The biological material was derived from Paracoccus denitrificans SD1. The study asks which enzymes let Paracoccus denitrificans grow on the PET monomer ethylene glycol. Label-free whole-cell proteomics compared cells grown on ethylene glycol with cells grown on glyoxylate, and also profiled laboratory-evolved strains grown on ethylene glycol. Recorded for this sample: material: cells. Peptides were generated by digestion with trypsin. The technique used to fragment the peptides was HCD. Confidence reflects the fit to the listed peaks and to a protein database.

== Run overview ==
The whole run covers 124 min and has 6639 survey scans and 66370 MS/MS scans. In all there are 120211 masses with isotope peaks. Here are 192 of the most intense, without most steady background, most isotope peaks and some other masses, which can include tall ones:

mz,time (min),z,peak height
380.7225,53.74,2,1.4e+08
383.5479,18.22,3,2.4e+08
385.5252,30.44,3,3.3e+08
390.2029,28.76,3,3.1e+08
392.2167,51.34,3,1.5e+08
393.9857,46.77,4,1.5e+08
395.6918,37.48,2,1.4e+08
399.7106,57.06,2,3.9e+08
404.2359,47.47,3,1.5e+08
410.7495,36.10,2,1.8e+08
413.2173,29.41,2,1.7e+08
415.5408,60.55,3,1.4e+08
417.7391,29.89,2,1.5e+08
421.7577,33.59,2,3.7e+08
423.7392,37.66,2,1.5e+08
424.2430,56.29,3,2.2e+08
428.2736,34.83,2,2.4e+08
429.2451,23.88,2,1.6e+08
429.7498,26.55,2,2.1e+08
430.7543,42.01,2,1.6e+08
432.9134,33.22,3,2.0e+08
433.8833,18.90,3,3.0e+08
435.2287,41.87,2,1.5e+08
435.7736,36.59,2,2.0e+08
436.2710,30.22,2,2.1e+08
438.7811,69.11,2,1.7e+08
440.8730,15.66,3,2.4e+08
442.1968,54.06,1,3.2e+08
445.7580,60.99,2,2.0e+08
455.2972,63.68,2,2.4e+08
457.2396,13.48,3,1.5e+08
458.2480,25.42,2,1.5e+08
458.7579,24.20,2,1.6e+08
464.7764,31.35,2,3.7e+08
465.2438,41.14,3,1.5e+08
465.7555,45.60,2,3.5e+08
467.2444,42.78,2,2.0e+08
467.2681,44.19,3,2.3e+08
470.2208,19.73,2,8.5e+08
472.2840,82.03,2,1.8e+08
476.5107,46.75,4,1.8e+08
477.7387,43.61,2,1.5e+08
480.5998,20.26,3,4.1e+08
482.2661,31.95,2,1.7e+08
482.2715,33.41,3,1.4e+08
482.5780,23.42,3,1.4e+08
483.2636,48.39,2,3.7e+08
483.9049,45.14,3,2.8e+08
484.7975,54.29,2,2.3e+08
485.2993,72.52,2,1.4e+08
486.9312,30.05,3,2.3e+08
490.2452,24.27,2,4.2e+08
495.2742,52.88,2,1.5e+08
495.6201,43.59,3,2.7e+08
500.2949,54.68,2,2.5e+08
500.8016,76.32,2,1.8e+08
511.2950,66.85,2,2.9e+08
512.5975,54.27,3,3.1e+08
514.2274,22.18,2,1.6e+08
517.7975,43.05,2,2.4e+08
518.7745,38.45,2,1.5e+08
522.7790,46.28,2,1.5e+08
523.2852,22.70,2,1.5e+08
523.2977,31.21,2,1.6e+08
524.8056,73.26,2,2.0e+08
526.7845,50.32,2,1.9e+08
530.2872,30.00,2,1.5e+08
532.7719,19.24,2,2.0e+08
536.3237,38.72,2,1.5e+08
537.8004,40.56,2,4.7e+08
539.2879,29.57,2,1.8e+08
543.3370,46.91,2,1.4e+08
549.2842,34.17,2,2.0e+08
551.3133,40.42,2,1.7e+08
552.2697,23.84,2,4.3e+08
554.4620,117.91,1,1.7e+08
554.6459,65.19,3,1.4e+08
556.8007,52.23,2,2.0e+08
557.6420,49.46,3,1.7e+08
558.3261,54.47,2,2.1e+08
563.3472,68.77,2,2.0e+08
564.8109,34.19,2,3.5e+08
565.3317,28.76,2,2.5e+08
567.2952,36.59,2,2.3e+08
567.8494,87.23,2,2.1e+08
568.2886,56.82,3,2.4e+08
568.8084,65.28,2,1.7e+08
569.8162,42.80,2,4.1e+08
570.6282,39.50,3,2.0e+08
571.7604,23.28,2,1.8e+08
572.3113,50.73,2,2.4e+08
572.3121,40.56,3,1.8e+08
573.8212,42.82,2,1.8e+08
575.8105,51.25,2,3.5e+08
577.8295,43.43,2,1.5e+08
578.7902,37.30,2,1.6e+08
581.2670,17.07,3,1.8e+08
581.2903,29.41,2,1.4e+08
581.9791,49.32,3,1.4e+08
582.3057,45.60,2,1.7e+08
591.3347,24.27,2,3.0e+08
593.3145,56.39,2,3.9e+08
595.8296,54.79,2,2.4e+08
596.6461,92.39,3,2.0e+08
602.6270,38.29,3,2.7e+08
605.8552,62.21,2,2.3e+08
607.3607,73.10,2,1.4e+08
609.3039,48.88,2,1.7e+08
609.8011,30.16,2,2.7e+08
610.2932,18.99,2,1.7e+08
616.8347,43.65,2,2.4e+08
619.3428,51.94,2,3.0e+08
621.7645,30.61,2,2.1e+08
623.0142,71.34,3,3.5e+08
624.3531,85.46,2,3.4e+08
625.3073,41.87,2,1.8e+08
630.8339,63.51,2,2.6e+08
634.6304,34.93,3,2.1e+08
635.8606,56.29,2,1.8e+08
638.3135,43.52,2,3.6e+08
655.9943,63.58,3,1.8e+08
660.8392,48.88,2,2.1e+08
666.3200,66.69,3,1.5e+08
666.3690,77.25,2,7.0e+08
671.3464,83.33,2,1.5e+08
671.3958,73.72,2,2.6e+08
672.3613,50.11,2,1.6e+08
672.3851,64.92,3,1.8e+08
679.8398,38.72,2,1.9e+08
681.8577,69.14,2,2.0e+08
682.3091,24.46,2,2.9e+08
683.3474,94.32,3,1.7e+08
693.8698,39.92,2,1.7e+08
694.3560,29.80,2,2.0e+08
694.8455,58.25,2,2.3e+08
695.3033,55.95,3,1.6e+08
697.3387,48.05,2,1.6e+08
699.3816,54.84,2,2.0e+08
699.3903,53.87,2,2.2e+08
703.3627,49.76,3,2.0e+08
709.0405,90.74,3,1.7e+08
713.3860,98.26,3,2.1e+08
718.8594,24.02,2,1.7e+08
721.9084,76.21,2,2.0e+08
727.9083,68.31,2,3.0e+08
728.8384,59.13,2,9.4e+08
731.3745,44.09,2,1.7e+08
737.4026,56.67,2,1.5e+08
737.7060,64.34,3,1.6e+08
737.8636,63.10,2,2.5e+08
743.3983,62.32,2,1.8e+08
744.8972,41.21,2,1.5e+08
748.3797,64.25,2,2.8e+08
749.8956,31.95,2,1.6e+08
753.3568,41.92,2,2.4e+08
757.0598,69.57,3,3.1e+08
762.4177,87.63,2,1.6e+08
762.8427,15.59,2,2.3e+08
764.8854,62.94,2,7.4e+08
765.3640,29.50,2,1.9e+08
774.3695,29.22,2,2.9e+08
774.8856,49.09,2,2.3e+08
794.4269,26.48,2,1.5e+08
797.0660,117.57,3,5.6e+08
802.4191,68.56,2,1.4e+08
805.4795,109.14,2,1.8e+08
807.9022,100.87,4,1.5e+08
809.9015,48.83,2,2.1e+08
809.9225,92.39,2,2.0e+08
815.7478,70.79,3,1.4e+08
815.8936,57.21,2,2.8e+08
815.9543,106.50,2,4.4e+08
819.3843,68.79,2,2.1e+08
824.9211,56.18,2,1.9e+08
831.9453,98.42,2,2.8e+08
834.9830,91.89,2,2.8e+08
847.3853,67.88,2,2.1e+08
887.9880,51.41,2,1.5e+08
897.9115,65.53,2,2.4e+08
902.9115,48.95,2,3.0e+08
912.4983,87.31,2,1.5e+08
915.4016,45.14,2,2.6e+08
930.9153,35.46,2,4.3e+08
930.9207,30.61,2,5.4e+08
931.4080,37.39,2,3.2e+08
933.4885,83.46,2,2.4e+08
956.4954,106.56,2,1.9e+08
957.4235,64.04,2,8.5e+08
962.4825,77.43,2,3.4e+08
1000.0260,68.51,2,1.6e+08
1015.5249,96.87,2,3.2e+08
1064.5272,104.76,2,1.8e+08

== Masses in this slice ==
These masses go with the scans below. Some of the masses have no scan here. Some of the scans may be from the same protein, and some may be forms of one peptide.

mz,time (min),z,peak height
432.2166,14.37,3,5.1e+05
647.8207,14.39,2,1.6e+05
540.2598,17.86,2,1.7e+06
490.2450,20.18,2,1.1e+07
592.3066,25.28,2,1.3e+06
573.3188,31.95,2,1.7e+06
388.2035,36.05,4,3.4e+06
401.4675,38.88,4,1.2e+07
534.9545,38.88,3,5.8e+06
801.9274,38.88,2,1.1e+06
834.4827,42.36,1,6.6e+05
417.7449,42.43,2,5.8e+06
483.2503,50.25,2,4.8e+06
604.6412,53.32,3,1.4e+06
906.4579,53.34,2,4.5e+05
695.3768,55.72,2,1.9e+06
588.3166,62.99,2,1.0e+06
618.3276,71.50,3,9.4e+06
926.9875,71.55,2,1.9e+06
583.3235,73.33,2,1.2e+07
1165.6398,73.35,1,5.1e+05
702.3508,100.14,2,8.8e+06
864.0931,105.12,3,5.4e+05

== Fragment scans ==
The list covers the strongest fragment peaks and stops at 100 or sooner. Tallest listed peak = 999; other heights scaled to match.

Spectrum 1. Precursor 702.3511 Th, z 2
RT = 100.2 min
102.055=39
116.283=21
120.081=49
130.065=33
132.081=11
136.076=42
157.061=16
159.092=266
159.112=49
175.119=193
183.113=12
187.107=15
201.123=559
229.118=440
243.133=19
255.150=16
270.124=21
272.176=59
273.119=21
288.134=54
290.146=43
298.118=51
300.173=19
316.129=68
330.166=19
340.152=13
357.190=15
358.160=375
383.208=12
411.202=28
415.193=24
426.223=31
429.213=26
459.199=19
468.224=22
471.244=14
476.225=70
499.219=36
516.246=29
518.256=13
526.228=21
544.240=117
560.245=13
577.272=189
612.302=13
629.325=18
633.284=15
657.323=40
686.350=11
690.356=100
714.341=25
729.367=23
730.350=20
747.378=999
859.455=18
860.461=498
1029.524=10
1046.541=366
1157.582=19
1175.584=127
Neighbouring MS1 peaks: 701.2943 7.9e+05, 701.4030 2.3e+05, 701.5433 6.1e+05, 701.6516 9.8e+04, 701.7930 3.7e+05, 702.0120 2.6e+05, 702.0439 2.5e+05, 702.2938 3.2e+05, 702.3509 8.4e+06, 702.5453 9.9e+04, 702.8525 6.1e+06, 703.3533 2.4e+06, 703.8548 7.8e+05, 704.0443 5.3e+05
Peak assignments: imm(E) 102.055 | imm(W) 159.092 | y_1+ 175.119 | a_2+ 201.123 | b_2+ 229.118 | internal-LE 243.133 | internal-TW-H2O 270.124 | y_2-NH3+ 273.119 | internal-TW 288.134 | y_2+ 290.146 | internal-EW-H2O 298.118 | internal-EW 316.129 | a_3+ 330.166 | b_3-H2O+ 340.152 | internal-WLG 357.190 | b_3+ 358.160 | internal-LEW-H2O 411.202 | internal-LEW 429.213 | y_3-NH3+ 459.199 | y_3+ 476.225 | a_4+ 516.246 | b_4-H2O+ 526.228 | b_4+ 544.240 | y_4-NH3+ 560.245 | y_4+ 577.272 | a_5+ 629.325 | b_5+ 657.323 | a_6+ 686.350 | y_5+ 690.356 | b_6+ 714.341 | y_6-H2O+ 729.367 | y_6-NH3+ 730.350 | y_6+ 747.378 | y_7+ 860.461 | y_8+ 1046.541 | y_9-H2O+ 1157.582 | y_9+ 1175.584
Rank 1: DLEWLGLTWDR
Probability: 99%
Also possible: none

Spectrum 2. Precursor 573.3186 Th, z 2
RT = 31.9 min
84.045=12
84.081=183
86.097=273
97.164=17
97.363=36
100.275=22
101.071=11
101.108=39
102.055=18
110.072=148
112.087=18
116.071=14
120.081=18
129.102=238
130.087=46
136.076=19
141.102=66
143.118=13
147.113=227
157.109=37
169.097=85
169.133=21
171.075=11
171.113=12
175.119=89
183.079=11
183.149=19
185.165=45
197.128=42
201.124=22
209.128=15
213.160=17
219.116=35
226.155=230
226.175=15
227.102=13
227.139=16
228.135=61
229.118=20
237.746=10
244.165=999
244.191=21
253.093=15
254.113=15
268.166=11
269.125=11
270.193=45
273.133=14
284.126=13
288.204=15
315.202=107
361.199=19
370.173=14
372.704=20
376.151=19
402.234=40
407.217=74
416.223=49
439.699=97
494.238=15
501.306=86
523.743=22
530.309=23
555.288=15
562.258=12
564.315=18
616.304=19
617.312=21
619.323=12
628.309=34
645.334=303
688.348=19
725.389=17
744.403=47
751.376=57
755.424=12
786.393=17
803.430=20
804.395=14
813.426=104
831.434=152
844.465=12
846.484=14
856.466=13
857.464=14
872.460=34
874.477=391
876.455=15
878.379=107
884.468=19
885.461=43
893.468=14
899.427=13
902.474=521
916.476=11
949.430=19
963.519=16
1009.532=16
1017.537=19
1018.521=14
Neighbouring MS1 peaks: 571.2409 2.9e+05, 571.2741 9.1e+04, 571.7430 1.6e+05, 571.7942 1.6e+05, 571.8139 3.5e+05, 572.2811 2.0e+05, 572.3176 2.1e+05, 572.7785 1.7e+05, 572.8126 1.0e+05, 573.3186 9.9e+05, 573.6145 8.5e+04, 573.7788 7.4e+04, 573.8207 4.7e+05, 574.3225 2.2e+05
Peak assignments: imm(K-NH3) 84.081 | imm(L/I) 86.097 | imm(K) 101.108 | imm(R-NH3) 112.087 | y_1-H2O+ 129.102 | y_1-NH3+ 130.087 | imm(Y) 136.076 | internal-AP-CO 141.102 | y_1+ 147.113 | internal-AP 169.097 | y_2-H2O+ 226.155 | y_2-NH3+ 227.139 | y_2+ 244.165 | b_2+ 270.193 | y_3+ 315.202 | b_6++ 372.704 | internal-PYD 376.151 | y_4+ 402.234 | b_7-H2O++ 407.217 | b_7++ 416.223 | y_5+ 501.306 | b_4+ 530.309 | prec-H2O++ 564.315 | b_5-NH3+ 628.309 | b_5+ 645.334 | b_6+ 744.403 | b_7-H2O+ 813.426 | b_7+ 831.434 | a_8+ 874.477 | b_8-H2O+ 884.468 | b_8+ 902.474
Rank 1: RLPYDVSAPK
Probability: 99%
Also possible: none

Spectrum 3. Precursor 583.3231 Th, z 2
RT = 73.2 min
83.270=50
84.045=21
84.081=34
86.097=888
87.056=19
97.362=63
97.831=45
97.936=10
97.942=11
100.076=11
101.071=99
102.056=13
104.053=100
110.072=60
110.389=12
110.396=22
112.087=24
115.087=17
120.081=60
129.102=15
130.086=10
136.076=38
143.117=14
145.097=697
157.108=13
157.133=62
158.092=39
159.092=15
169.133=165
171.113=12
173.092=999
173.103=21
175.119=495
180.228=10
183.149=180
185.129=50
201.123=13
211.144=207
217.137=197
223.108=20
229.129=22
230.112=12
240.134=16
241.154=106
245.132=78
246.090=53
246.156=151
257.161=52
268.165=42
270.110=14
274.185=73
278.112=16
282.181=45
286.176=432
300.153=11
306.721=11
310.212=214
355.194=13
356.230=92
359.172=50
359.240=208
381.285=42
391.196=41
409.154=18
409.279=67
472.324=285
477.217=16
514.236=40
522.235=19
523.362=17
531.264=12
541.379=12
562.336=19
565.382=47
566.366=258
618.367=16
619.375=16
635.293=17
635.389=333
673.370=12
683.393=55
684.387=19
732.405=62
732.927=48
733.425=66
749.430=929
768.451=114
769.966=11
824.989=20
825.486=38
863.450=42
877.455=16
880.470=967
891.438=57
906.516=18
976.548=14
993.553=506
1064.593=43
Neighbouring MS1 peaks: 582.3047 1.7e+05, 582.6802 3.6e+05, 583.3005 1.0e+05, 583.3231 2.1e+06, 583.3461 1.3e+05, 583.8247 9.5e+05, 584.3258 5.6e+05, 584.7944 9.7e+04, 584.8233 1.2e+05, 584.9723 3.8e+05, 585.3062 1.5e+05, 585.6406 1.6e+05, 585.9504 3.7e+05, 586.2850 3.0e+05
Peak assignments: imm(L/I) 86.097 | imm(N) 87.056 | imm(M) 104.053 | imm(R-NH3) 112.087 | imm(Y) 136.076 | a_2+ 145.097 | y_1-H2O+ 157.108 | internal-AL-CO 157.133 | y_1-NH3+ 158.092 | b_2+ 173.092 | y_1+ 175.119 | internal-AL 185.129 | internal-LM-CO 217.137 | y_2-NH3+ 229.129 | internal-LM 245.132 | internal-MN 246.090 | y_2+ 246.156 | b_3-H2O+ 268.165 | internal-NY 278.112 | b_3+ 286.176 | internal-LMN 359.172 | y_3+ 359.240 | internal-NYL 391.196 | internal-MNY 409.154 | y_4+ 472.324 | b_5-NH3+ 514.236 | internal-LMNY 522.235 | b_5+ 531.264 | y_5+ 635.389 | y_6-NH3+ 732.405 | y_6+ 749.430 | y_7-NH3+ 863.450 | y_7+ 880.470 | y_8+ 993.553 | y_9+ 1064.593
Rank 1: TALMNYLIAR
Probability: 99%
Also possible: none

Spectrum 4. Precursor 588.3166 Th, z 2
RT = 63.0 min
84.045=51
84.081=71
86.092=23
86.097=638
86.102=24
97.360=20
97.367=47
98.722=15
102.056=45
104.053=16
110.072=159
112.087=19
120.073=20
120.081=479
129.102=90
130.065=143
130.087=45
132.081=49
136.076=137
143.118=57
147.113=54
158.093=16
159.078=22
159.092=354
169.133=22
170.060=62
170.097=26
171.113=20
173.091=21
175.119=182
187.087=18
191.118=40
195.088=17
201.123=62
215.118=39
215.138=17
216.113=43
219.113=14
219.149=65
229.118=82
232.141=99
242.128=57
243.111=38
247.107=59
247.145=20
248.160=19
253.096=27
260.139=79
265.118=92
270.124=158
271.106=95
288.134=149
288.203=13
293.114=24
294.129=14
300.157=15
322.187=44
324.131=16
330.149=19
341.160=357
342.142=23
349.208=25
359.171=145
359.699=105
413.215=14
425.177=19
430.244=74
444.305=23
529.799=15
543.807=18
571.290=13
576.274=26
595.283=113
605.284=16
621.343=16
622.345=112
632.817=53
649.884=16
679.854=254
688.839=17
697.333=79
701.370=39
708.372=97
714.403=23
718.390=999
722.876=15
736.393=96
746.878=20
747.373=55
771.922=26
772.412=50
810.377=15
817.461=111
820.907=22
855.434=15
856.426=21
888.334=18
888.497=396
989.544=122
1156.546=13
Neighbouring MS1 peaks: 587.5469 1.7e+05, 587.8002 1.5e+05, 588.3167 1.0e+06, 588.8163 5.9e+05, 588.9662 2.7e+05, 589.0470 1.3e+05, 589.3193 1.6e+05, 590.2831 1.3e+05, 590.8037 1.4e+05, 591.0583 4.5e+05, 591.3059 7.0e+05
Peak assignments: imm(L/I) 86.097 | imm(M) 104.053 | imm(R-NH3) 112.087 | internal-AV-CO 143.118 | y_1-NH3+ 158.093 | imm(W) 159.092 | internal-AV 171.113 | internal-TA 173.091 | y_1+ 175.119 | internal-LT 215.138 | a_2+ 260.139 | b_2-H2O+ 270.124 | b_2+ 288.134 | internal-PTM 330.149 | b_3-H2O+ 341.160 | b_3+ 359.171 | y_6++ 359.699 | y_5+ 621.343 | y_6-NH3+ 701.370 | y_6+ 718.390 | y_7+ 817.461 | y_8+ 888.497 | y_9+ 989.544
Rank 1: WTAVPTMLTR
Probability: 98%
Also possible: none

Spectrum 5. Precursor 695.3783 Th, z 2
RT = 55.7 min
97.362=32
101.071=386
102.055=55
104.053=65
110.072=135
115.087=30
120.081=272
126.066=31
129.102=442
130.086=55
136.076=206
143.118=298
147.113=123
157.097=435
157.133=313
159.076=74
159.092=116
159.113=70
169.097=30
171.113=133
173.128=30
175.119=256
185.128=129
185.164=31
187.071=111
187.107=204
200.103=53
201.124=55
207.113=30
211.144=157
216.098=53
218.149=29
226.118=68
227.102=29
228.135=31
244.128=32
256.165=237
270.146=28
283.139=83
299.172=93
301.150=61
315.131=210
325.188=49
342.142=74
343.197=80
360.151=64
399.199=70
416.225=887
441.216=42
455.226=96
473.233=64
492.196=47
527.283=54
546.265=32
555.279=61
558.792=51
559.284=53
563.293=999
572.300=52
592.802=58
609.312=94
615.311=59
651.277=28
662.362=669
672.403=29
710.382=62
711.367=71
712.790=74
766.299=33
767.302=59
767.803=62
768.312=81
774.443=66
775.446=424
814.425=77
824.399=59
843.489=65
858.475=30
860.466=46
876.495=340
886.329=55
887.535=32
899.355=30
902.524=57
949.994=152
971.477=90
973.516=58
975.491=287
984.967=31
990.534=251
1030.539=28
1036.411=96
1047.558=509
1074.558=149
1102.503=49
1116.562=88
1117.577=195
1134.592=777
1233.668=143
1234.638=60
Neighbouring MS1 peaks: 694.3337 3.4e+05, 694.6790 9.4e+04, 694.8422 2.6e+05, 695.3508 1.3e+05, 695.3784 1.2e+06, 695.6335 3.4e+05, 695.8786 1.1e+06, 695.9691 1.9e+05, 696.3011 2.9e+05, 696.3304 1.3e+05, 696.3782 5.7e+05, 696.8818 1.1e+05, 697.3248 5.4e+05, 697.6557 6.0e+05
Peak assignments: imm(F) 120.081 | a_2+ 129.102 | b_2+ 157.097 | internal-VS-CO 159.113 | internal-VS-H2O 169.097 | y_1+ 175.119 | internal-VS 187.107 | internal-NT 216.098 | internal-VSG-H2O 226.118 | internal-VSG 244.128 | b_3+ 256.165 | b_4-H2O+ 325.188 | b_4+ 343.197 | internal-SGNT 360.151 | y_4-NH3+ 399.199 | y_4+ 416.225 | y_5-NH3+ 546.265 | y_11-H2O++ 558.792 | y_11-NH3++ 559.284 | y_5+ 563.293 | b_7+ 615.311 | y_6+ 662.362 | b_8-H2O+ 710.382 | b_8-NH3+ 711.367 | y_7+ 775.446 | y_8-H2O+ 858.475 | y_8+ 876.495 | y_9-NH3+ 973.516 | y_9+ 990.534 | y_10-NH3+ 1030.539 | y_10+ 1047.558 | y_11+ 1134.592 | y_12+ 1233.668
Rank 1: GVVSGNTLVFPSGR
Probability: 99%
Also possible: none
Likely co-fragmented peptide: GEQVDGMDVLAVR, charge 2, m/z 694.84; its peaks: b_2+ 187.071 | b_3+ 315.131 | y_6+ 672.403 | y_8+ 860.466 | y_9+ 975.491 | y_10+ 1074.558

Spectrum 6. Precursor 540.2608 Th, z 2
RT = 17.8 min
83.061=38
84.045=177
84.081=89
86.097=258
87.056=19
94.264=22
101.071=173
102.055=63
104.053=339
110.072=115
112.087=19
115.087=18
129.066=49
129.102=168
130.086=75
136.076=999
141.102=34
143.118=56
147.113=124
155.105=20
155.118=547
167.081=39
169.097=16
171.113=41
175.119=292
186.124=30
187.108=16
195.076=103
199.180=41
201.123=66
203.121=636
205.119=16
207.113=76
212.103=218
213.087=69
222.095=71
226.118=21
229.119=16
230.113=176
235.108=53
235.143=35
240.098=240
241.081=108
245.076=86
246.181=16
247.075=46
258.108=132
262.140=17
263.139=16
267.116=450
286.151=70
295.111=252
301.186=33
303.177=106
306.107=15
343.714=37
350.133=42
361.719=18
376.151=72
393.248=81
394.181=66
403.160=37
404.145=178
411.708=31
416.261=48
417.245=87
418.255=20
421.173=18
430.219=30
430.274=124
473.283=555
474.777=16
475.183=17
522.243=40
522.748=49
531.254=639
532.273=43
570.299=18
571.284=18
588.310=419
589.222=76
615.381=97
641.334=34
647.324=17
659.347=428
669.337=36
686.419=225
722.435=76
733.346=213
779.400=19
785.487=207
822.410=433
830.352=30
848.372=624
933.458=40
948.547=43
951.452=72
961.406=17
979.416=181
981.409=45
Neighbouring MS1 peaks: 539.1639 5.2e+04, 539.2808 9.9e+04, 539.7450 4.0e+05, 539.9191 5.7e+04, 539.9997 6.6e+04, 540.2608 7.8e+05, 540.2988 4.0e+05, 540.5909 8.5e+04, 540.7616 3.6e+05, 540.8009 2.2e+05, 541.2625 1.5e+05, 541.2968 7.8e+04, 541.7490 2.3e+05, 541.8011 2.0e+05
Peak assignments: imm(E-H2O) 84.045 | imm(L/I) 86.097 | a_1+ 101.071 | imm(E) 102.055 | imm(R-NH3) 112.087 | imm(Y) 136.076 | internal-GI-CO 143.118 | internal-GI 171.113 | y_1+ 175.119 | internal-YA-CO 207.113 | a_2+ 230.113 | internal-YA 235.108 | b_2-H2O+ 240.098 | b_2-NH3+ 241.081 | b_2+ 258.108 | y_2-NH3+ 286.151 | y_2+ 303.177 | internal-YAD 350.133 | b_3-H2O+ 403.160 | b_3-NH3+ 404.145 | y_7++ 411.708 | y_3+ 416.261 | b_3+ 421.173 | y_4+ 473.283 | b_4-NH3+ 475.183 | prec-H2O++ 531.254 | y_5-H2O+ 570.299 | y_5-NH3+ 571.284 | y_5+ 588.310 | b_5-H2O+ 589.222 | y_6-H2O+ 641.334 | y_6+ 659.347 | y_7+ 822.410 | y_8+ 951.452
Rank 1: QEYADGIQR
Probability: 99%
Also possible: none
Likely co-fragmented peptide: MYVAGKPSVK, charge 2, m/z 540.30; its peaks: y_1+ 147.113 | y_2+ 246.181 | b_2+ 295.111 | b_3+ 394.181 | y_6+ 615.381 | y_7+ 686.419 | y_8+ 785.487 | y_9+ 948.547

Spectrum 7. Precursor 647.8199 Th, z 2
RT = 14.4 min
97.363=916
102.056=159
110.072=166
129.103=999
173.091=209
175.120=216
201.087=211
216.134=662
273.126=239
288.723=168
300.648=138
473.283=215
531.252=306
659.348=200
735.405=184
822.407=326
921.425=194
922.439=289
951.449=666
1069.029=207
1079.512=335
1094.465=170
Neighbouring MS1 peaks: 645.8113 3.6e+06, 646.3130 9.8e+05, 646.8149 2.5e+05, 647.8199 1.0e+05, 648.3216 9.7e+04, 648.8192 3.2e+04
Relative to scan 6, this peptide measures about 215.12 Da heavier. Recurring here: that scan's y_1+, y_4+, y_6+, y_7+ and y_8+.
Peak assignments: imm(E) 102.056 | y_1+ 175.120 | b_2+ 216.134 | y_4+ 473.283 | y_9-H2O++ 531.252 | y_6+ 659.348 | y_7+ 822.407 | y_8+ 951.449 | y_9+ 1079.512
Rank 1: SKQEYADGIQR
Probability: 99%
Also possible: none

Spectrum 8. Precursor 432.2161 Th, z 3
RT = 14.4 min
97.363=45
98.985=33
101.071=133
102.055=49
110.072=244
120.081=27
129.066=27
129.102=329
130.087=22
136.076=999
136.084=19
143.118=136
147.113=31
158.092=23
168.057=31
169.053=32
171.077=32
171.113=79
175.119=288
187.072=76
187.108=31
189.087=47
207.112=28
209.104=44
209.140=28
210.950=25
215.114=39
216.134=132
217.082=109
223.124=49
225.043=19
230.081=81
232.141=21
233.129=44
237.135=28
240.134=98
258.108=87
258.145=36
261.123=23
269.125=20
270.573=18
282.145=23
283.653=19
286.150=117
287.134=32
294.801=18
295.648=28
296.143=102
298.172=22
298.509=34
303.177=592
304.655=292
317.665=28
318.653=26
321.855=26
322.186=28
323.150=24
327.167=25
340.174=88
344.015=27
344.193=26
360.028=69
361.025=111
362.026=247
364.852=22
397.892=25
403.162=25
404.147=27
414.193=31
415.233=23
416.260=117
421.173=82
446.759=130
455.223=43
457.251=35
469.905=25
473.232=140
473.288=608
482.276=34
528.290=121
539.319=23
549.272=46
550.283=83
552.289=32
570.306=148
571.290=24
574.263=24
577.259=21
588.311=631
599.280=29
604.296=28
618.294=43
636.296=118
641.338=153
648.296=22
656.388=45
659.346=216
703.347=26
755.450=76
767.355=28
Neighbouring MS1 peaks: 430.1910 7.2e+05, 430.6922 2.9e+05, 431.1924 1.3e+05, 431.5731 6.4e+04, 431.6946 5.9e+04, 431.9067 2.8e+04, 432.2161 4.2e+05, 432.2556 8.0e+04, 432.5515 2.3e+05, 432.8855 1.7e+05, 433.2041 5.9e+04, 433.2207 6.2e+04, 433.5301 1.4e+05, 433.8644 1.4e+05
Same neutral mass as scan 7, at another charge and at about the same time. Shared peaks include scan 7's b_2+, y_1+, y_4+ and y_6+.
Peak assignments: imm(Q) 101.071 | imm(E) 102.055 | imm(Y) 136.076 | internal-GI-CO 143.118 | y_1-NH3+ 158.092 | internal-GI 171.113 | y_1+ 175.119 | internal-AD 187.072 | b_2+ 216.134 | internal-QE 258.108 | y_2-NH3+ 286.150 | y_2+ 303.177 | b_5++ 318.653 | b_3-NH3+ 327.167 | b_3+ 344.193 | internal-QEY-H2O 403.162 | y_3+ 416.260 | internal-QEY 421.173 | b_4-H2O+ 455.223 | b_4+ 473.232 | y_4+ 473.288 | y_5-H2O+ 570.306 | y_5-NH3+ 571.290 | y_5+ 588.311 | b_5-H2O+ 618.294 | b_5+ 636.296 | y_6-H2O+ 641.338 | y_6+ 659.346
Rank 1: SKQEYADGIQR
Probability: 99%
Also possible: none

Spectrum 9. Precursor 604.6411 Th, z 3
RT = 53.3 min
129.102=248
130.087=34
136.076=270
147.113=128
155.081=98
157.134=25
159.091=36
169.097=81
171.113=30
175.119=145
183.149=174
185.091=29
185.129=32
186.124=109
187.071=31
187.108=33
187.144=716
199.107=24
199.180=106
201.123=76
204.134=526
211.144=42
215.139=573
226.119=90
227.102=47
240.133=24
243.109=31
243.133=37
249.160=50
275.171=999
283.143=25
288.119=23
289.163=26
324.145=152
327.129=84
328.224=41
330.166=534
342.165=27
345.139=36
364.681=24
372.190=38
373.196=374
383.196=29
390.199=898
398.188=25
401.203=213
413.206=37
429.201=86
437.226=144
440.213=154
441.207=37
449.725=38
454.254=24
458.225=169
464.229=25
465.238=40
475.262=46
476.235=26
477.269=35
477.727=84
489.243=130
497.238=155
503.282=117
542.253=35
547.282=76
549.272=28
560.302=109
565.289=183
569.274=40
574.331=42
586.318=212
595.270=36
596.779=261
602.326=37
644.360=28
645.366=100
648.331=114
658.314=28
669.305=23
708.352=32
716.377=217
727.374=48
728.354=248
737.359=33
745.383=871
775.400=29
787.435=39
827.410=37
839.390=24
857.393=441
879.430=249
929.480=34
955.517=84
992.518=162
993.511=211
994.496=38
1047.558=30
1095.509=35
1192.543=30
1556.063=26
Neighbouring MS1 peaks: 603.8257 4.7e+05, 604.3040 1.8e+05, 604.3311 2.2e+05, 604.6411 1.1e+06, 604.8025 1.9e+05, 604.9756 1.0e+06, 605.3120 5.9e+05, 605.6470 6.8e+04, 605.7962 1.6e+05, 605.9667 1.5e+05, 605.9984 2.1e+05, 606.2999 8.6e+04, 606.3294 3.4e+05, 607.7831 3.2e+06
Peak assignments: y_1-H2O+ 129.102 | y_1-NH3+ 130.087 | imm(Y) 136.076 | y_1+ 147.113 | imm(W) 159.091 | y_2-H2O+ 186.124 | y_2-NH3+ 187.108 | y_2+ 204.134 | b_4++ 283.143 | b_2+ 324.145 | b_5++ 364.681 | y_7++ 373.196 | b_6++ 429.201 | b_3+ 437.226 | internal-PTNQ 441.207 | b_7++ 477.727 | internal-PTNQT 542.253 | y_5+ 547.282 | b_4+ 565.289 | y_6+ 648.331 | y_7-H2O+ 727.374 | b_5+ 728.354 | y_7+ 745.383 | b_6-H2O+ 839.390 | b_6+ 857.393 | y_9+ 955.517
Rank 1: WHIQYEPLPTNQTGK
Probability: 99%
Also possible: none
Likely co-fragmented peptide: TLLYNIAENR, charge 2, m/z 603.83; its peaks: y_1+ 175.119 | b_2+ 215.139 | y_2+ 289.163 | b_3+ 328.224 | y_4+ 489.243 | y_5+ 602.326 | y_7+ 879.430 | y_8+ 992.518

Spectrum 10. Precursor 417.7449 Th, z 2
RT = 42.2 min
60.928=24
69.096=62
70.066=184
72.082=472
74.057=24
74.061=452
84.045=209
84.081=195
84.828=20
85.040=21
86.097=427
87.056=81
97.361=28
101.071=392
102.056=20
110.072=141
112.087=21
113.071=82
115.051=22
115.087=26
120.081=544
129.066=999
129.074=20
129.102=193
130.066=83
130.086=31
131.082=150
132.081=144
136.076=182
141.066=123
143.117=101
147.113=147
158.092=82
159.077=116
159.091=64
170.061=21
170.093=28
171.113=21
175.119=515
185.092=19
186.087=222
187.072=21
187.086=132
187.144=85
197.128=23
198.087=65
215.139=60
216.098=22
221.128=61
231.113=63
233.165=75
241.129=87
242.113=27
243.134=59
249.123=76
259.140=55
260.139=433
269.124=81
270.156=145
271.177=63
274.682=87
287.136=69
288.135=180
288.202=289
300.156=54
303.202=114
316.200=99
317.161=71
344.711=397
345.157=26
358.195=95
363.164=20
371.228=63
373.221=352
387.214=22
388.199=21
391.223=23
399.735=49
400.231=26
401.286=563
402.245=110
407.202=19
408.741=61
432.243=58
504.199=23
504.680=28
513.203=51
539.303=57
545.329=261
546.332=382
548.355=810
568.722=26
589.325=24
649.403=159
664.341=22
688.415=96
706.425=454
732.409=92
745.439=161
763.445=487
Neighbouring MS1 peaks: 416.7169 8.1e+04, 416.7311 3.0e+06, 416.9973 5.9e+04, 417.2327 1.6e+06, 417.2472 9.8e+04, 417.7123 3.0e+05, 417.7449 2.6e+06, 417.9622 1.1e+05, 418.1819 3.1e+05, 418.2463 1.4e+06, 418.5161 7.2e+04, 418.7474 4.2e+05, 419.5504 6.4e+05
Peak assignments: imm(T) 74.061 | imm(L/I) 86.097 | internal-GG-CO 87.056 | a_2+ 101.071 | imm(R-NH3) 112.087 | internal-GG 115.051 | imm(F) 120.081 | b_2+ 129.066 | internal-GT-CO 131.082 | internal-GT-H2O 141.066 | a_3+ 158.092 | internal-GT 159.077 | y_1+ 175.119 | b_3+ 186.087 | internal-GGT-H2O 198.087 | internal-GGT 216.098 | internal-TF-CO 221.128 | internal-TF-H2O 231.113 | internal-TF 249.123 | a_4+ 259.140 | b_4-H2O+ 269.124 | y_2-NH3+ 271.177 | y_4++ 274.682 | b_4+ 287.136 | y_2+ 288.202 | y_5-H2O++ 316.200 | y_6-H2O++ 344.711 | internal-GGTF 363.164 | y_7-H2O++ 373.221 | y_3+ 401.286 | prec-H2O++ 408.741 | y_4+ 548.355 | y_5+ 649.403 | y_6-H2O+ 688.415 | y_6+ 706.425 | y_7-H2O+ 745.439 | y_7+ 763.445
Rank 1: AGGTFILR
Probability: 99%
Also possible: none

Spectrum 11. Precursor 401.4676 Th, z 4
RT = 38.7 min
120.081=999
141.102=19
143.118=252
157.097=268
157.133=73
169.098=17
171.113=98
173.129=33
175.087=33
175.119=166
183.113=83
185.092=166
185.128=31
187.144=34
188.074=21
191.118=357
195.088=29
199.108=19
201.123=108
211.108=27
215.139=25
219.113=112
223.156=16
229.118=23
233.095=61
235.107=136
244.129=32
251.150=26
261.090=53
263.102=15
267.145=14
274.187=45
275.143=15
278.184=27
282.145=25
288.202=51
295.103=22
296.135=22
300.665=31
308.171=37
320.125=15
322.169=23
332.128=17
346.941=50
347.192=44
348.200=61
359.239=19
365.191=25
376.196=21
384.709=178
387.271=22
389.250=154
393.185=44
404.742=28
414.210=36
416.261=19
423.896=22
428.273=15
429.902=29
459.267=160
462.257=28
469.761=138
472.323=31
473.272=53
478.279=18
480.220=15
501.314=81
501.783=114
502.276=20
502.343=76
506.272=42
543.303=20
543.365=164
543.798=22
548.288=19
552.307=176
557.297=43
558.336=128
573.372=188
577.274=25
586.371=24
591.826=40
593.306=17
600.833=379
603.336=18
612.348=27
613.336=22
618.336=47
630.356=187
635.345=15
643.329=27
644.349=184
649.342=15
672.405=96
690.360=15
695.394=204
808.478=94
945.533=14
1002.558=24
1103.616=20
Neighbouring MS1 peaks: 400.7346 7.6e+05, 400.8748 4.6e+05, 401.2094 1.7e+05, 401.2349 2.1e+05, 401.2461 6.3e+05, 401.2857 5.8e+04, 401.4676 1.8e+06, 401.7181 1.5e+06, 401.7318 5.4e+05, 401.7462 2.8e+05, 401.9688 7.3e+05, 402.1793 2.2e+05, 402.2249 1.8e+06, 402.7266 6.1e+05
Peak assignments: imm(F) 120.081 | internal-AP-CO 141.102 | internal-VG 157.097 | internal-AP 169.098 | internal-PT-CO 171.113 | y_1+ 175.119 | internal-PS 185.092 | a_2+ 191.118 | internal-GH 195.088 | internal-PT 199.108 | b_2+ 219.113 | internal-HI-CO 223.156 | internal-HI 251.150 | internal-PSP 282.145 | y_2+ 288.202 | internal-TGH 296.135 | internal-GHI 308.171 | y_13++++ 346.941 | y_13++++ M+1 347.192 | y_6++ 348.200 | internal-PTGH 393.185 | y_7++ 404.742 | y_12+++ 429.902 | y_4+ 459.267 | y_13+++ 462.257 | y_8++ 473.272 | y_9++ 501.783 | internal-PTGHI 506.272 | y_10-H2O++ 543.303 | y_10-NH3++ 543.798 | y_10++ 552.307 | y_5+ 558.336 | internal-PSPTGH 577.274 | y_11-H2O++ 591.826 | y_11++ 600.833 | y_12-H2O++ 635.345 | internal-PTGHIH 643.329 | y_12++ 644.349 | y_6+ 695.394 | y_7+ 808.478 | y_8+ 945.533 | y_9+ 1002.558
Rank 1: FAPSPTGHIHVGNLR
Probability: 99%
Also possible: none
Likely co-fragmented peptide: MEALALR, charge 2, m/z 402.23; its peaks: b_2+ 261.090 | b_3+ 332.128 | y_3+ 359.239 | y_4+ 472.323 | y_6+ 672.405

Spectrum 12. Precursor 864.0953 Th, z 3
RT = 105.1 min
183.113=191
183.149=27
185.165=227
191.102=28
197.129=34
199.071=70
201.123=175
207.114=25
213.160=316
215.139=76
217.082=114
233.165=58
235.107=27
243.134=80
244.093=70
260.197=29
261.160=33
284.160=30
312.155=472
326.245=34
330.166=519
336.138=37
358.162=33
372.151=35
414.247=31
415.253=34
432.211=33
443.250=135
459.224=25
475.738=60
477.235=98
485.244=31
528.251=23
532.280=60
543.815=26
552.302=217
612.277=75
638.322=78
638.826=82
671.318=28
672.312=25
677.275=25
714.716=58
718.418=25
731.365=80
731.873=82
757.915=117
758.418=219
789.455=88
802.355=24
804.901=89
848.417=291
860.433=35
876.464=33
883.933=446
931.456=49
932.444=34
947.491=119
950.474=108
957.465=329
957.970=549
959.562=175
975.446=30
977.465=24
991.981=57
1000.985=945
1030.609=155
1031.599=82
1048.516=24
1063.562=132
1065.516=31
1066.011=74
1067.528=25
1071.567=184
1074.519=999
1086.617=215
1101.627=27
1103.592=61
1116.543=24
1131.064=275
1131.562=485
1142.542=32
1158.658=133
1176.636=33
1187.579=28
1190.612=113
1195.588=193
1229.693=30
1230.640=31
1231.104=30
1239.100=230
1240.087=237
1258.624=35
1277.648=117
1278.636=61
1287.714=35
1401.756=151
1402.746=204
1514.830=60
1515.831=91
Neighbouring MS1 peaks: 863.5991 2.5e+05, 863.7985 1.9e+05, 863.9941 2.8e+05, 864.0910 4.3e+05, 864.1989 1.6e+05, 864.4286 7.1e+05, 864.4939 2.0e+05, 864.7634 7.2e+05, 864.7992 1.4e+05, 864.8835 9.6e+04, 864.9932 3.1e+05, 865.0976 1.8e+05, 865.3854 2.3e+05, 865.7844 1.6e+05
Peak assignments: b_2-H2O+ 183.113 | internal-VI-CO 185.165 | internal-SE-H2O 199.071 | b_2+ 201.123 | internal-FS-CO 207.114 | internal-VI 213.160 | internal-EL-CO 215.139 | internal-SE 217.082 | internal-LF-CO 233.165 | internal-FS 235.107 | internal-EL 243.134 | internal-LF 261.160 | b_3-H2O+ 312.155 | b_3+ 330.166 | a_4+ 415.253 | b_4+ 443.250 | internal-SELF 477.235 | y_9++ 552.302 | y_11++ 638.322 | y_11++ M+1 638.826 | y_12++ 731.365 | y_12++ M+1 731.873 | y_13++ 804.901 | y_14++ 848.417 | y_15++ 883.933 | y_8+ 947.491 | y_16++ 957.465 | y_16++ M+1 957.970 | y_17-H2O++ 991.981 | y_17++ 1000.985 | y_18-H2O++ 1065.516 | y_18-NH3++ 1066.011 | y_18++ 1074.519 | y_9+ 1103.592 | y_19++ 1131.064 | y_19++ M+1 1131.562 | y_20++ 1195.588 | y_21++ 1239.100 | y_11-NH3+ 1258.624
Rank 1: ISELFSFASFWGDRPYVIQGDR
Probability: 99%
Also possible: none

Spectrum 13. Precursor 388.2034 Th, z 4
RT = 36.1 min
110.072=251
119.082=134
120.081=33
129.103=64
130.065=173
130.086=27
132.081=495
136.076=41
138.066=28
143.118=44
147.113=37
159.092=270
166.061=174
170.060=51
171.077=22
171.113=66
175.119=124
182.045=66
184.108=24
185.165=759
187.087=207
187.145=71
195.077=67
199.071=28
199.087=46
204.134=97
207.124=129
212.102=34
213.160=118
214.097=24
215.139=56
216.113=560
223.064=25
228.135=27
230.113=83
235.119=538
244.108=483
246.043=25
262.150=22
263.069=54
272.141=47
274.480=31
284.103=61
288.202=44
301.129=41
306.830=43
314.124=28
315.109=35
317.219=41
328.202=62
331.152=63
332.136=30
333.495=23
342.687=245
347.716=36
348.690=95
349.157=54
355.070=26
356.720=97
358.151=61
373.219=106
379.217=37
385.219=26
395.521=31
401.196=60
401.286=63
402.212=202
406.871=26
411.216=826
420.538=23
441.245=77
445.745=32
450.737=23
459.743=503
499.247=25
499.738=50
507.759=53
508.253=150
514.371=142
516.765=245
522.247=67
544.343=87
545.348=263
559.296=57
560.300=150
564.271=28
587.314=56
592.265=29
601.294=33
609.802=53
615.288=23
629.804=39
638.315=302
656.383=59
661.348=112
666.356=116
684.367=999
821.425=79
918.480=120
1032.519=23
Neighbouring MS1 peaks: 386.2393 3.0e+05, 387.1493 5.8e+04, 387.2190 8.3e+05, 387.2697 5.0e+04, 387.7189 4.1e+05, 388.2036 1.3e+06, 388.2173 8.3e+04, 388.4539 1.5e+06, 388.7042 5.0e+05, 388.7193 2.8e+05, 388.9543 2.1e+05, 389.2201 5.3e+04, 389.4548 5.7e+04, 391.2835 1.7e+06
Peak assignments: no assignments
Rank 1: no reliable match

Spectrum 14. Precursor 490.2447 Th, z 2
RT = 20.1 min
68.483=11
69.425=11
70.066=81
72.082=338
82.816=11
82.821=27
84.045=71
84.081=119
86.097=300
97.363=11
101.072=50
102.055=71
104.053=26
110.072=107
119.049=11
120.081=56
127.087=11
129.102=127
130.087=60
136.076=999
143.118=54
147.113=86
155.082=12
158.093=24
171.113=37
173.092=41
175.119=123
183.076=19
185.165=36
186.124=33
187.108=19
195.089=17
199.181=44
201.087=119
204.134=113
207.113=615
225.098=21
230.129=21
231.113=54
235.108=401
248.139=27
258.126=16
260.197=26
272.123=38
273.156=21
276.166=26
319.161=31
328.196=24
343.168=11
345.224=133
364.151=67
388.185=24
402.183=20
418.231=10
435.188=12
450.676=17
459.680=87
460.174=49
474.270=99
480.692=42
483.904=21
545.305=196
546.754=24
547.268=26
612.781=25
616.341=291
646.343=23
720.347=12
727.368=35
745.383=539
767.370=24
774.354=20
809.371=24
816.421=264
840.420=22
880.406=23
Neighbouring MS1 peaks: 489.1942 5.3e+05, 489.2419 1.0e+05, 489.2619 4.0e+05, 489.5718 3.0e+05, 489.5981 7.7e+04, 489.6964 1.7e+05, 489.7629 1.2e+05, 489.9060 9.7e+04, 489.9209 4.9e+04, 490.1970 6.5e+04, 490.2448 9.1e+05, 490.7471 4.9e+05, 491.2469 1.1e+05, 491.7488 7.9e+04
Peak assignments: imm(E-H2O) 84.045 | imm(L/I) 86.097 | imm(E) 102.055 | imm(Y) 136.076 | internal-GL-CO 143.118 | y_1-NH3+ 158.093 | internal-GL 171.113 | internal-AE-CO 173.092 | y_1+ 175.119 | internal-AE-H2O 183.076 | internal-AE 201.087 | a_2+ 207.113 | b_2+ 235.108 | internal-AEA 272.123 | y_5++ 273.156 | y_3-NH3+ 328.196 | y_3+ 345.224 | b_3+ 364.151 | b_4+ 435.188 | y_4+ 474.270 | y_5+ 545.305 | y_6+ 616.341 | y_7-H2O+ 727.368 | y_7+ 745.383 | y_8+ 816.421
Rank 1: YAEAAEGLR
Probability: 99%
Also possible: none

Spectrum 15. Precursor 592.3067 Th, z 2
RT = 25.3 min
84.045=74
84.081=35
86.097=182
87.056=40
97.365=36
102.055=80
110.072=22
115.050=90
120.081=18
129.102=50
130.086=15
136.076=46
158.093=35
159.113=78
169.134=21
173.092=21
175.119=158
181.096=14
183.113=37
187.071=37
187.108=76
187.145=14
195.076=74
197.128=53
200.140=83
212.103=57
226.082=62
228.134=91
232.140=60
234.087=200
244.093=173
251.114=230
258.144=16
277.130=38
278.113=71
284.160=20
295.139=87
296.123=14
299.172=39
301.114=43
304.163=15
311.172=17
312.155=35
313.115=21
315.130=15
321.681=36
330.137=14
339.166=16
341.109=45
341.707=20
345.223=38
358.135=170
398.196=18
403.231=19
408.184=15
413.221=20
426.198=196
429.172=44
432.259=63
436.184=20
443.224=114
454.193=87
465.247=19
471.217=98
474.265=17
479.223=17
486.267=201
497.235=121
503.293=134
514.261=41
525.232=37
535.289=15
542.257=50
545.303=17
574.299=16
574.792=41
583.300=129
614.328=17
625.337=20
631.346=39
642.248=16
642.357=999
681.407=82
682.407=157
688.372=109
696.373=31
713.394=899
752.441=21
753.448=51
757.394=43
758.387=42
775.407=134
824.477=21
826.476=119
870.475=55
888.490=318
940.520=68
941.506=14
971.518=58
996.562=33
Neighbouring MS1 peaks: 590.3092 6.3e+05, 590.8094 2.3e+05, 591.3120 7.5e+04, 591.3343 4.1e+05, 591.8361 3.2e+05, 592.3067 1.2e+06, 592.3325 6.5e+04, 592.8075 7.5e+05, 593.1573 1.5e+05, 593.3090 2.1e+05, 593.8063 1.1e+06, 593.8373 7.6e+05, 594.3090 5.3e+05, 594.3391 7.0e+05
Peak assignments: imm(E-H2O) 84.045 | imm(L/I) 86.097 | a_2+ 87.056 | imm(E) 102.055 | b_2+ 115.050 | y_1-NH3+ 158.093 | y_1+ 175.119 | internal-GE 187.071 | internal-NI-CO 200.140 | b_3-H2O+ 226.082 | internal-NI 228.134 | b_3+ 244.093 | internal-NIA 299.172 | internal-GEN 301.114 | y_2+ 304.163 | internal-APAA 311.172 | y_6++ 321.681 | b_4-NH3+ 341.109 | b_4+ 358.135 | y_3+ 403.231 | a_5+ 443.224 | b_5-NH3+ 454.193 | b_5+ 471.217 | y_4+ 474.265 | a_6+ 514.261 | b_6-NH3+ 525.232 | y_10++ 535.289 | b_6+ 542.257 | y_5+ 545.303 | prec-H2O++ 583.300 | y_6-NH3+ 625.337 | y_6+ 642.357 | y_7-NH3+ 696.373 | y_7+ 713.394 | y_8+ 826.476 | y_9+ 940.520
Rank 1: GGENIAPAAVER
Probability: 99%
Also possible: none

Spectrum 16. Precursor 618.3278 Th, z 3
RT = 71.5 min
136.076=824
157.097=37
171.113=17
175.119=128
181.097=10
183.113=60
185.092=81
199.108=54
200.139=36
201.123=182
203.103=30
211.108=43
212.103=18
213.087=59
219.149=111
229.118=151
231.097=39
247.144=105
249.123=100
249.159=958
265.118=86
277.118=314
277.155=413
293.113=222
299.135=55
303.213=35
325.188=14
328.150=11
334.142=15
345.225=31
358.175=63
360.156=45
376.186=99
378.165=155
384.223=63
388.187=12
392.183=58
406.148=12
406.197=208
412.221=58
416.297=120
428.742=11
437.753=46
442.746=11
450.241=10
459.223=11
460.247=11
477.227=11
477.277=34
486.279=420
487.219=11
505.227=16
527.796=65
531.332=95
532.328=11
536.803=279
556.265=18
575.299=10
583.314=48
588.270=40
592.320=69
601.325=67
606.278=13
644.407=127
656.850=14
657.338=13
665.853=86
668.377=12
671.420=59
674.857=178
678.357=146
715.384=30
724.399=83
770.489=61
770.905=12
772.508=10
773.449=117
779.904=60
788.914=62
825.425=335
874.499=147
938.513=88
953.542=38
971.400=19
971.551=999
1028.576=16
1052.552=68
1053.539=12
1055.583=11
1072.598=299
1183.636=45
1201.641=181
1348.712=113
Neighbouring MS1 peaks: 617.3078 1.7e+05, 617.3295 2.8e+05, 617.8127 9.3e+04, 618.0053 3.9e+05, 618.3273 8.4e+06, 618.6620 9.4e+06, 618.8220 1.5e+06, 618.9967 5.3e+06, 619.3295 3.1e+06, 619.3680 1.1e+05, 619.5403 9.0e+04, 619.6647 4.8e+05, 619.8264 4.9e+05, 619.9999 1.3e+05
Peak assignments: imm(Y) 136.076 | internal-TP-CO 171.113 | y_1+ 175.119 | internal-TP-H2O 181.097 | internal-TP 199.108 | y_3-NH3++ 200.139 | internal-EV-CO 201.123 | internal-ET-CO 203.103 | internal-EV-H2O 211.108 | internal-ET-H2O 213.087 | internal-VF-CO 219.149 | internal-EV 229.118 | internal-ET 231.097 | internal-VF 247.144 | internal-FE-CO 249.123 | a_2+ 249.159 | internal-YE-CO 265.118 | internal-FE 277.118 | b_2+ 277.155 | internal-YE 293.113 | y_2+ 303.213 | internal-ETP 328.150 | internal-EVF-H2O 358.175 | internal-FET-H2O 360.156 | internal-EVF 376.186 | internal-FET 378.165 | b_3-H2O+ 388.187 | internal-YEV 392.183 | b_3+ 406.197 | y_3+ 416.297 | y_7++ 437.753 | y_8-H2O++ 477.277 | y_8++ 486.279 | internal-EVFE 505.227 | y_9-H2O++ 527.796 | y_9++ 536.803 | internal-PTELD 556.265 | y_10-H2O++ 592.320 | y_10++ 601.325 | y_5+ 644.407 | y_11-H2O++ 665.853 | y_11++ 674.857 | y_12-H2O++ 715.384 | y_12++ 724.399 | y_6+ 773.449 | y_13-H2O++ 779.904 | y_13++ 788.914 | y_7+ 874.499 | y_8-H2O+ 953.542 | y_8+ 971.551 | y_9+ 1072.598 | y_10-H2O+ 1183.636 | y_10+ 1201.641 | y_11+ 1348.712
Rank 1: LYEVFETPTELDLKR
Probability: 99%
Also possible: none
Likely co-fragmented peptide: SPNIFFADVAR, charge 2, m/z 618.82; its peaks: b_2+ 185.092 | b_3+ 299.135 | y_3+ 345.225 | b_4+ 412.221 | y_4+ 460.247 | y_6+ 678.357 | y_7+ 825.425 | y_8+ 938.513 | y_9+ 1052.552

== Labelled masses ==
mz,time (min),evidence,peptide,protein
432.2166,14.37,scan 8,SKQEYADGIQR,gltX1
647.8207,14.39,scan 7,SKQEYADGIQR,gltX1
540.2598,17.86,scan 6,QEYADGIQR,gltX1
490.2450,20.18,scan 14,YAEAAEGLR,gltX1
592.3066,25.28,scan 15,GGENIAPAAVER,AMP-dependent synthetase and ligase (A1B717)
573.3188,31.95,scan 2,RLPYDVSAPK,AMP-dependent synthetase and ligase (A1B717)
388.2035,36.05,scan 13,unlabelled,-
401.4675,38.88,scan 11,FAPSPTGHIHVGNLR,gltX1
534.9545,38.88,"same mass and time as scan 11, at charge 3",FAPSPTGHIHVGNLR,gltX1
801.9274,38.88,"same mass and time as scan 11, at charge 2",FAPSPTGHIHVGNLR,gltX1
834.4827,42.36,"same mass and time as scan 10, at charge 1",AGGTFILR,gltX1
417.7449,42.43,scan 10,AGGTFILR,gltX1
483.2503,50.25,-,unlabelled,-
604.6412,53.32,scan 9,WHIQYEPLPTNQTGK,AMP-dependent synthetase and ligase (A1B717)
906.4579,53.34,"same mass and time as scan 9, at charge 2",WHIQYEPLPTNQTGK,AMP-dependent synthetase and ligase (A1B717)
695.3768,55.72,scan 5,GVVSGNTLVFPSGR,AMP-dependent synthetase and ligase (A1B717)
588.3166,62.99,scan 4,WTAVPTMLTR,AMP-dependent synthetase and ligase (A1B717)
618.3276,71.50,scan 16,LYEVFETPTELDLKR,gltX1
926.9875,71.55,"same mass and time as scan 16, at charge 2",LYEVFETPTELDLKR,gltX1
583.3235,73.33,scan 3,TALMNYLIAR,gltX1
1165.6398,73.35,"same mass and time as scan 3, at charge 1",TALMNYLIAR,gltX1
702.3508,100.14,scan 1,DLEWLGLTWDR,gltX1
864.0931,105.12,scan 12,ISELFSFASFWGDRPYVIQGDR,AMP-dependent synthetase and ligase (A1B717)

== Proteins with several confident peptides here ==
- Scans 1, 3, 6, 7, 8, 10, 11, 14 and 16: 8 peptides of Glutamate--tRNA ligase 1 (gltX1, A1B0F1). These scans cover residues 6-30, 32-39, 48-69, 80-88 and 93-107 of its 441 residues.
- Scans 2, 4, 5, 9, 12 and 15: 6 peptides of AMP-dependent synthetase and ligase (Pden_3230, A1B717). These scans cover residues 33-54, 207-216, 238-251, 269-278, 424-435 and 494-508 of its 526 residues.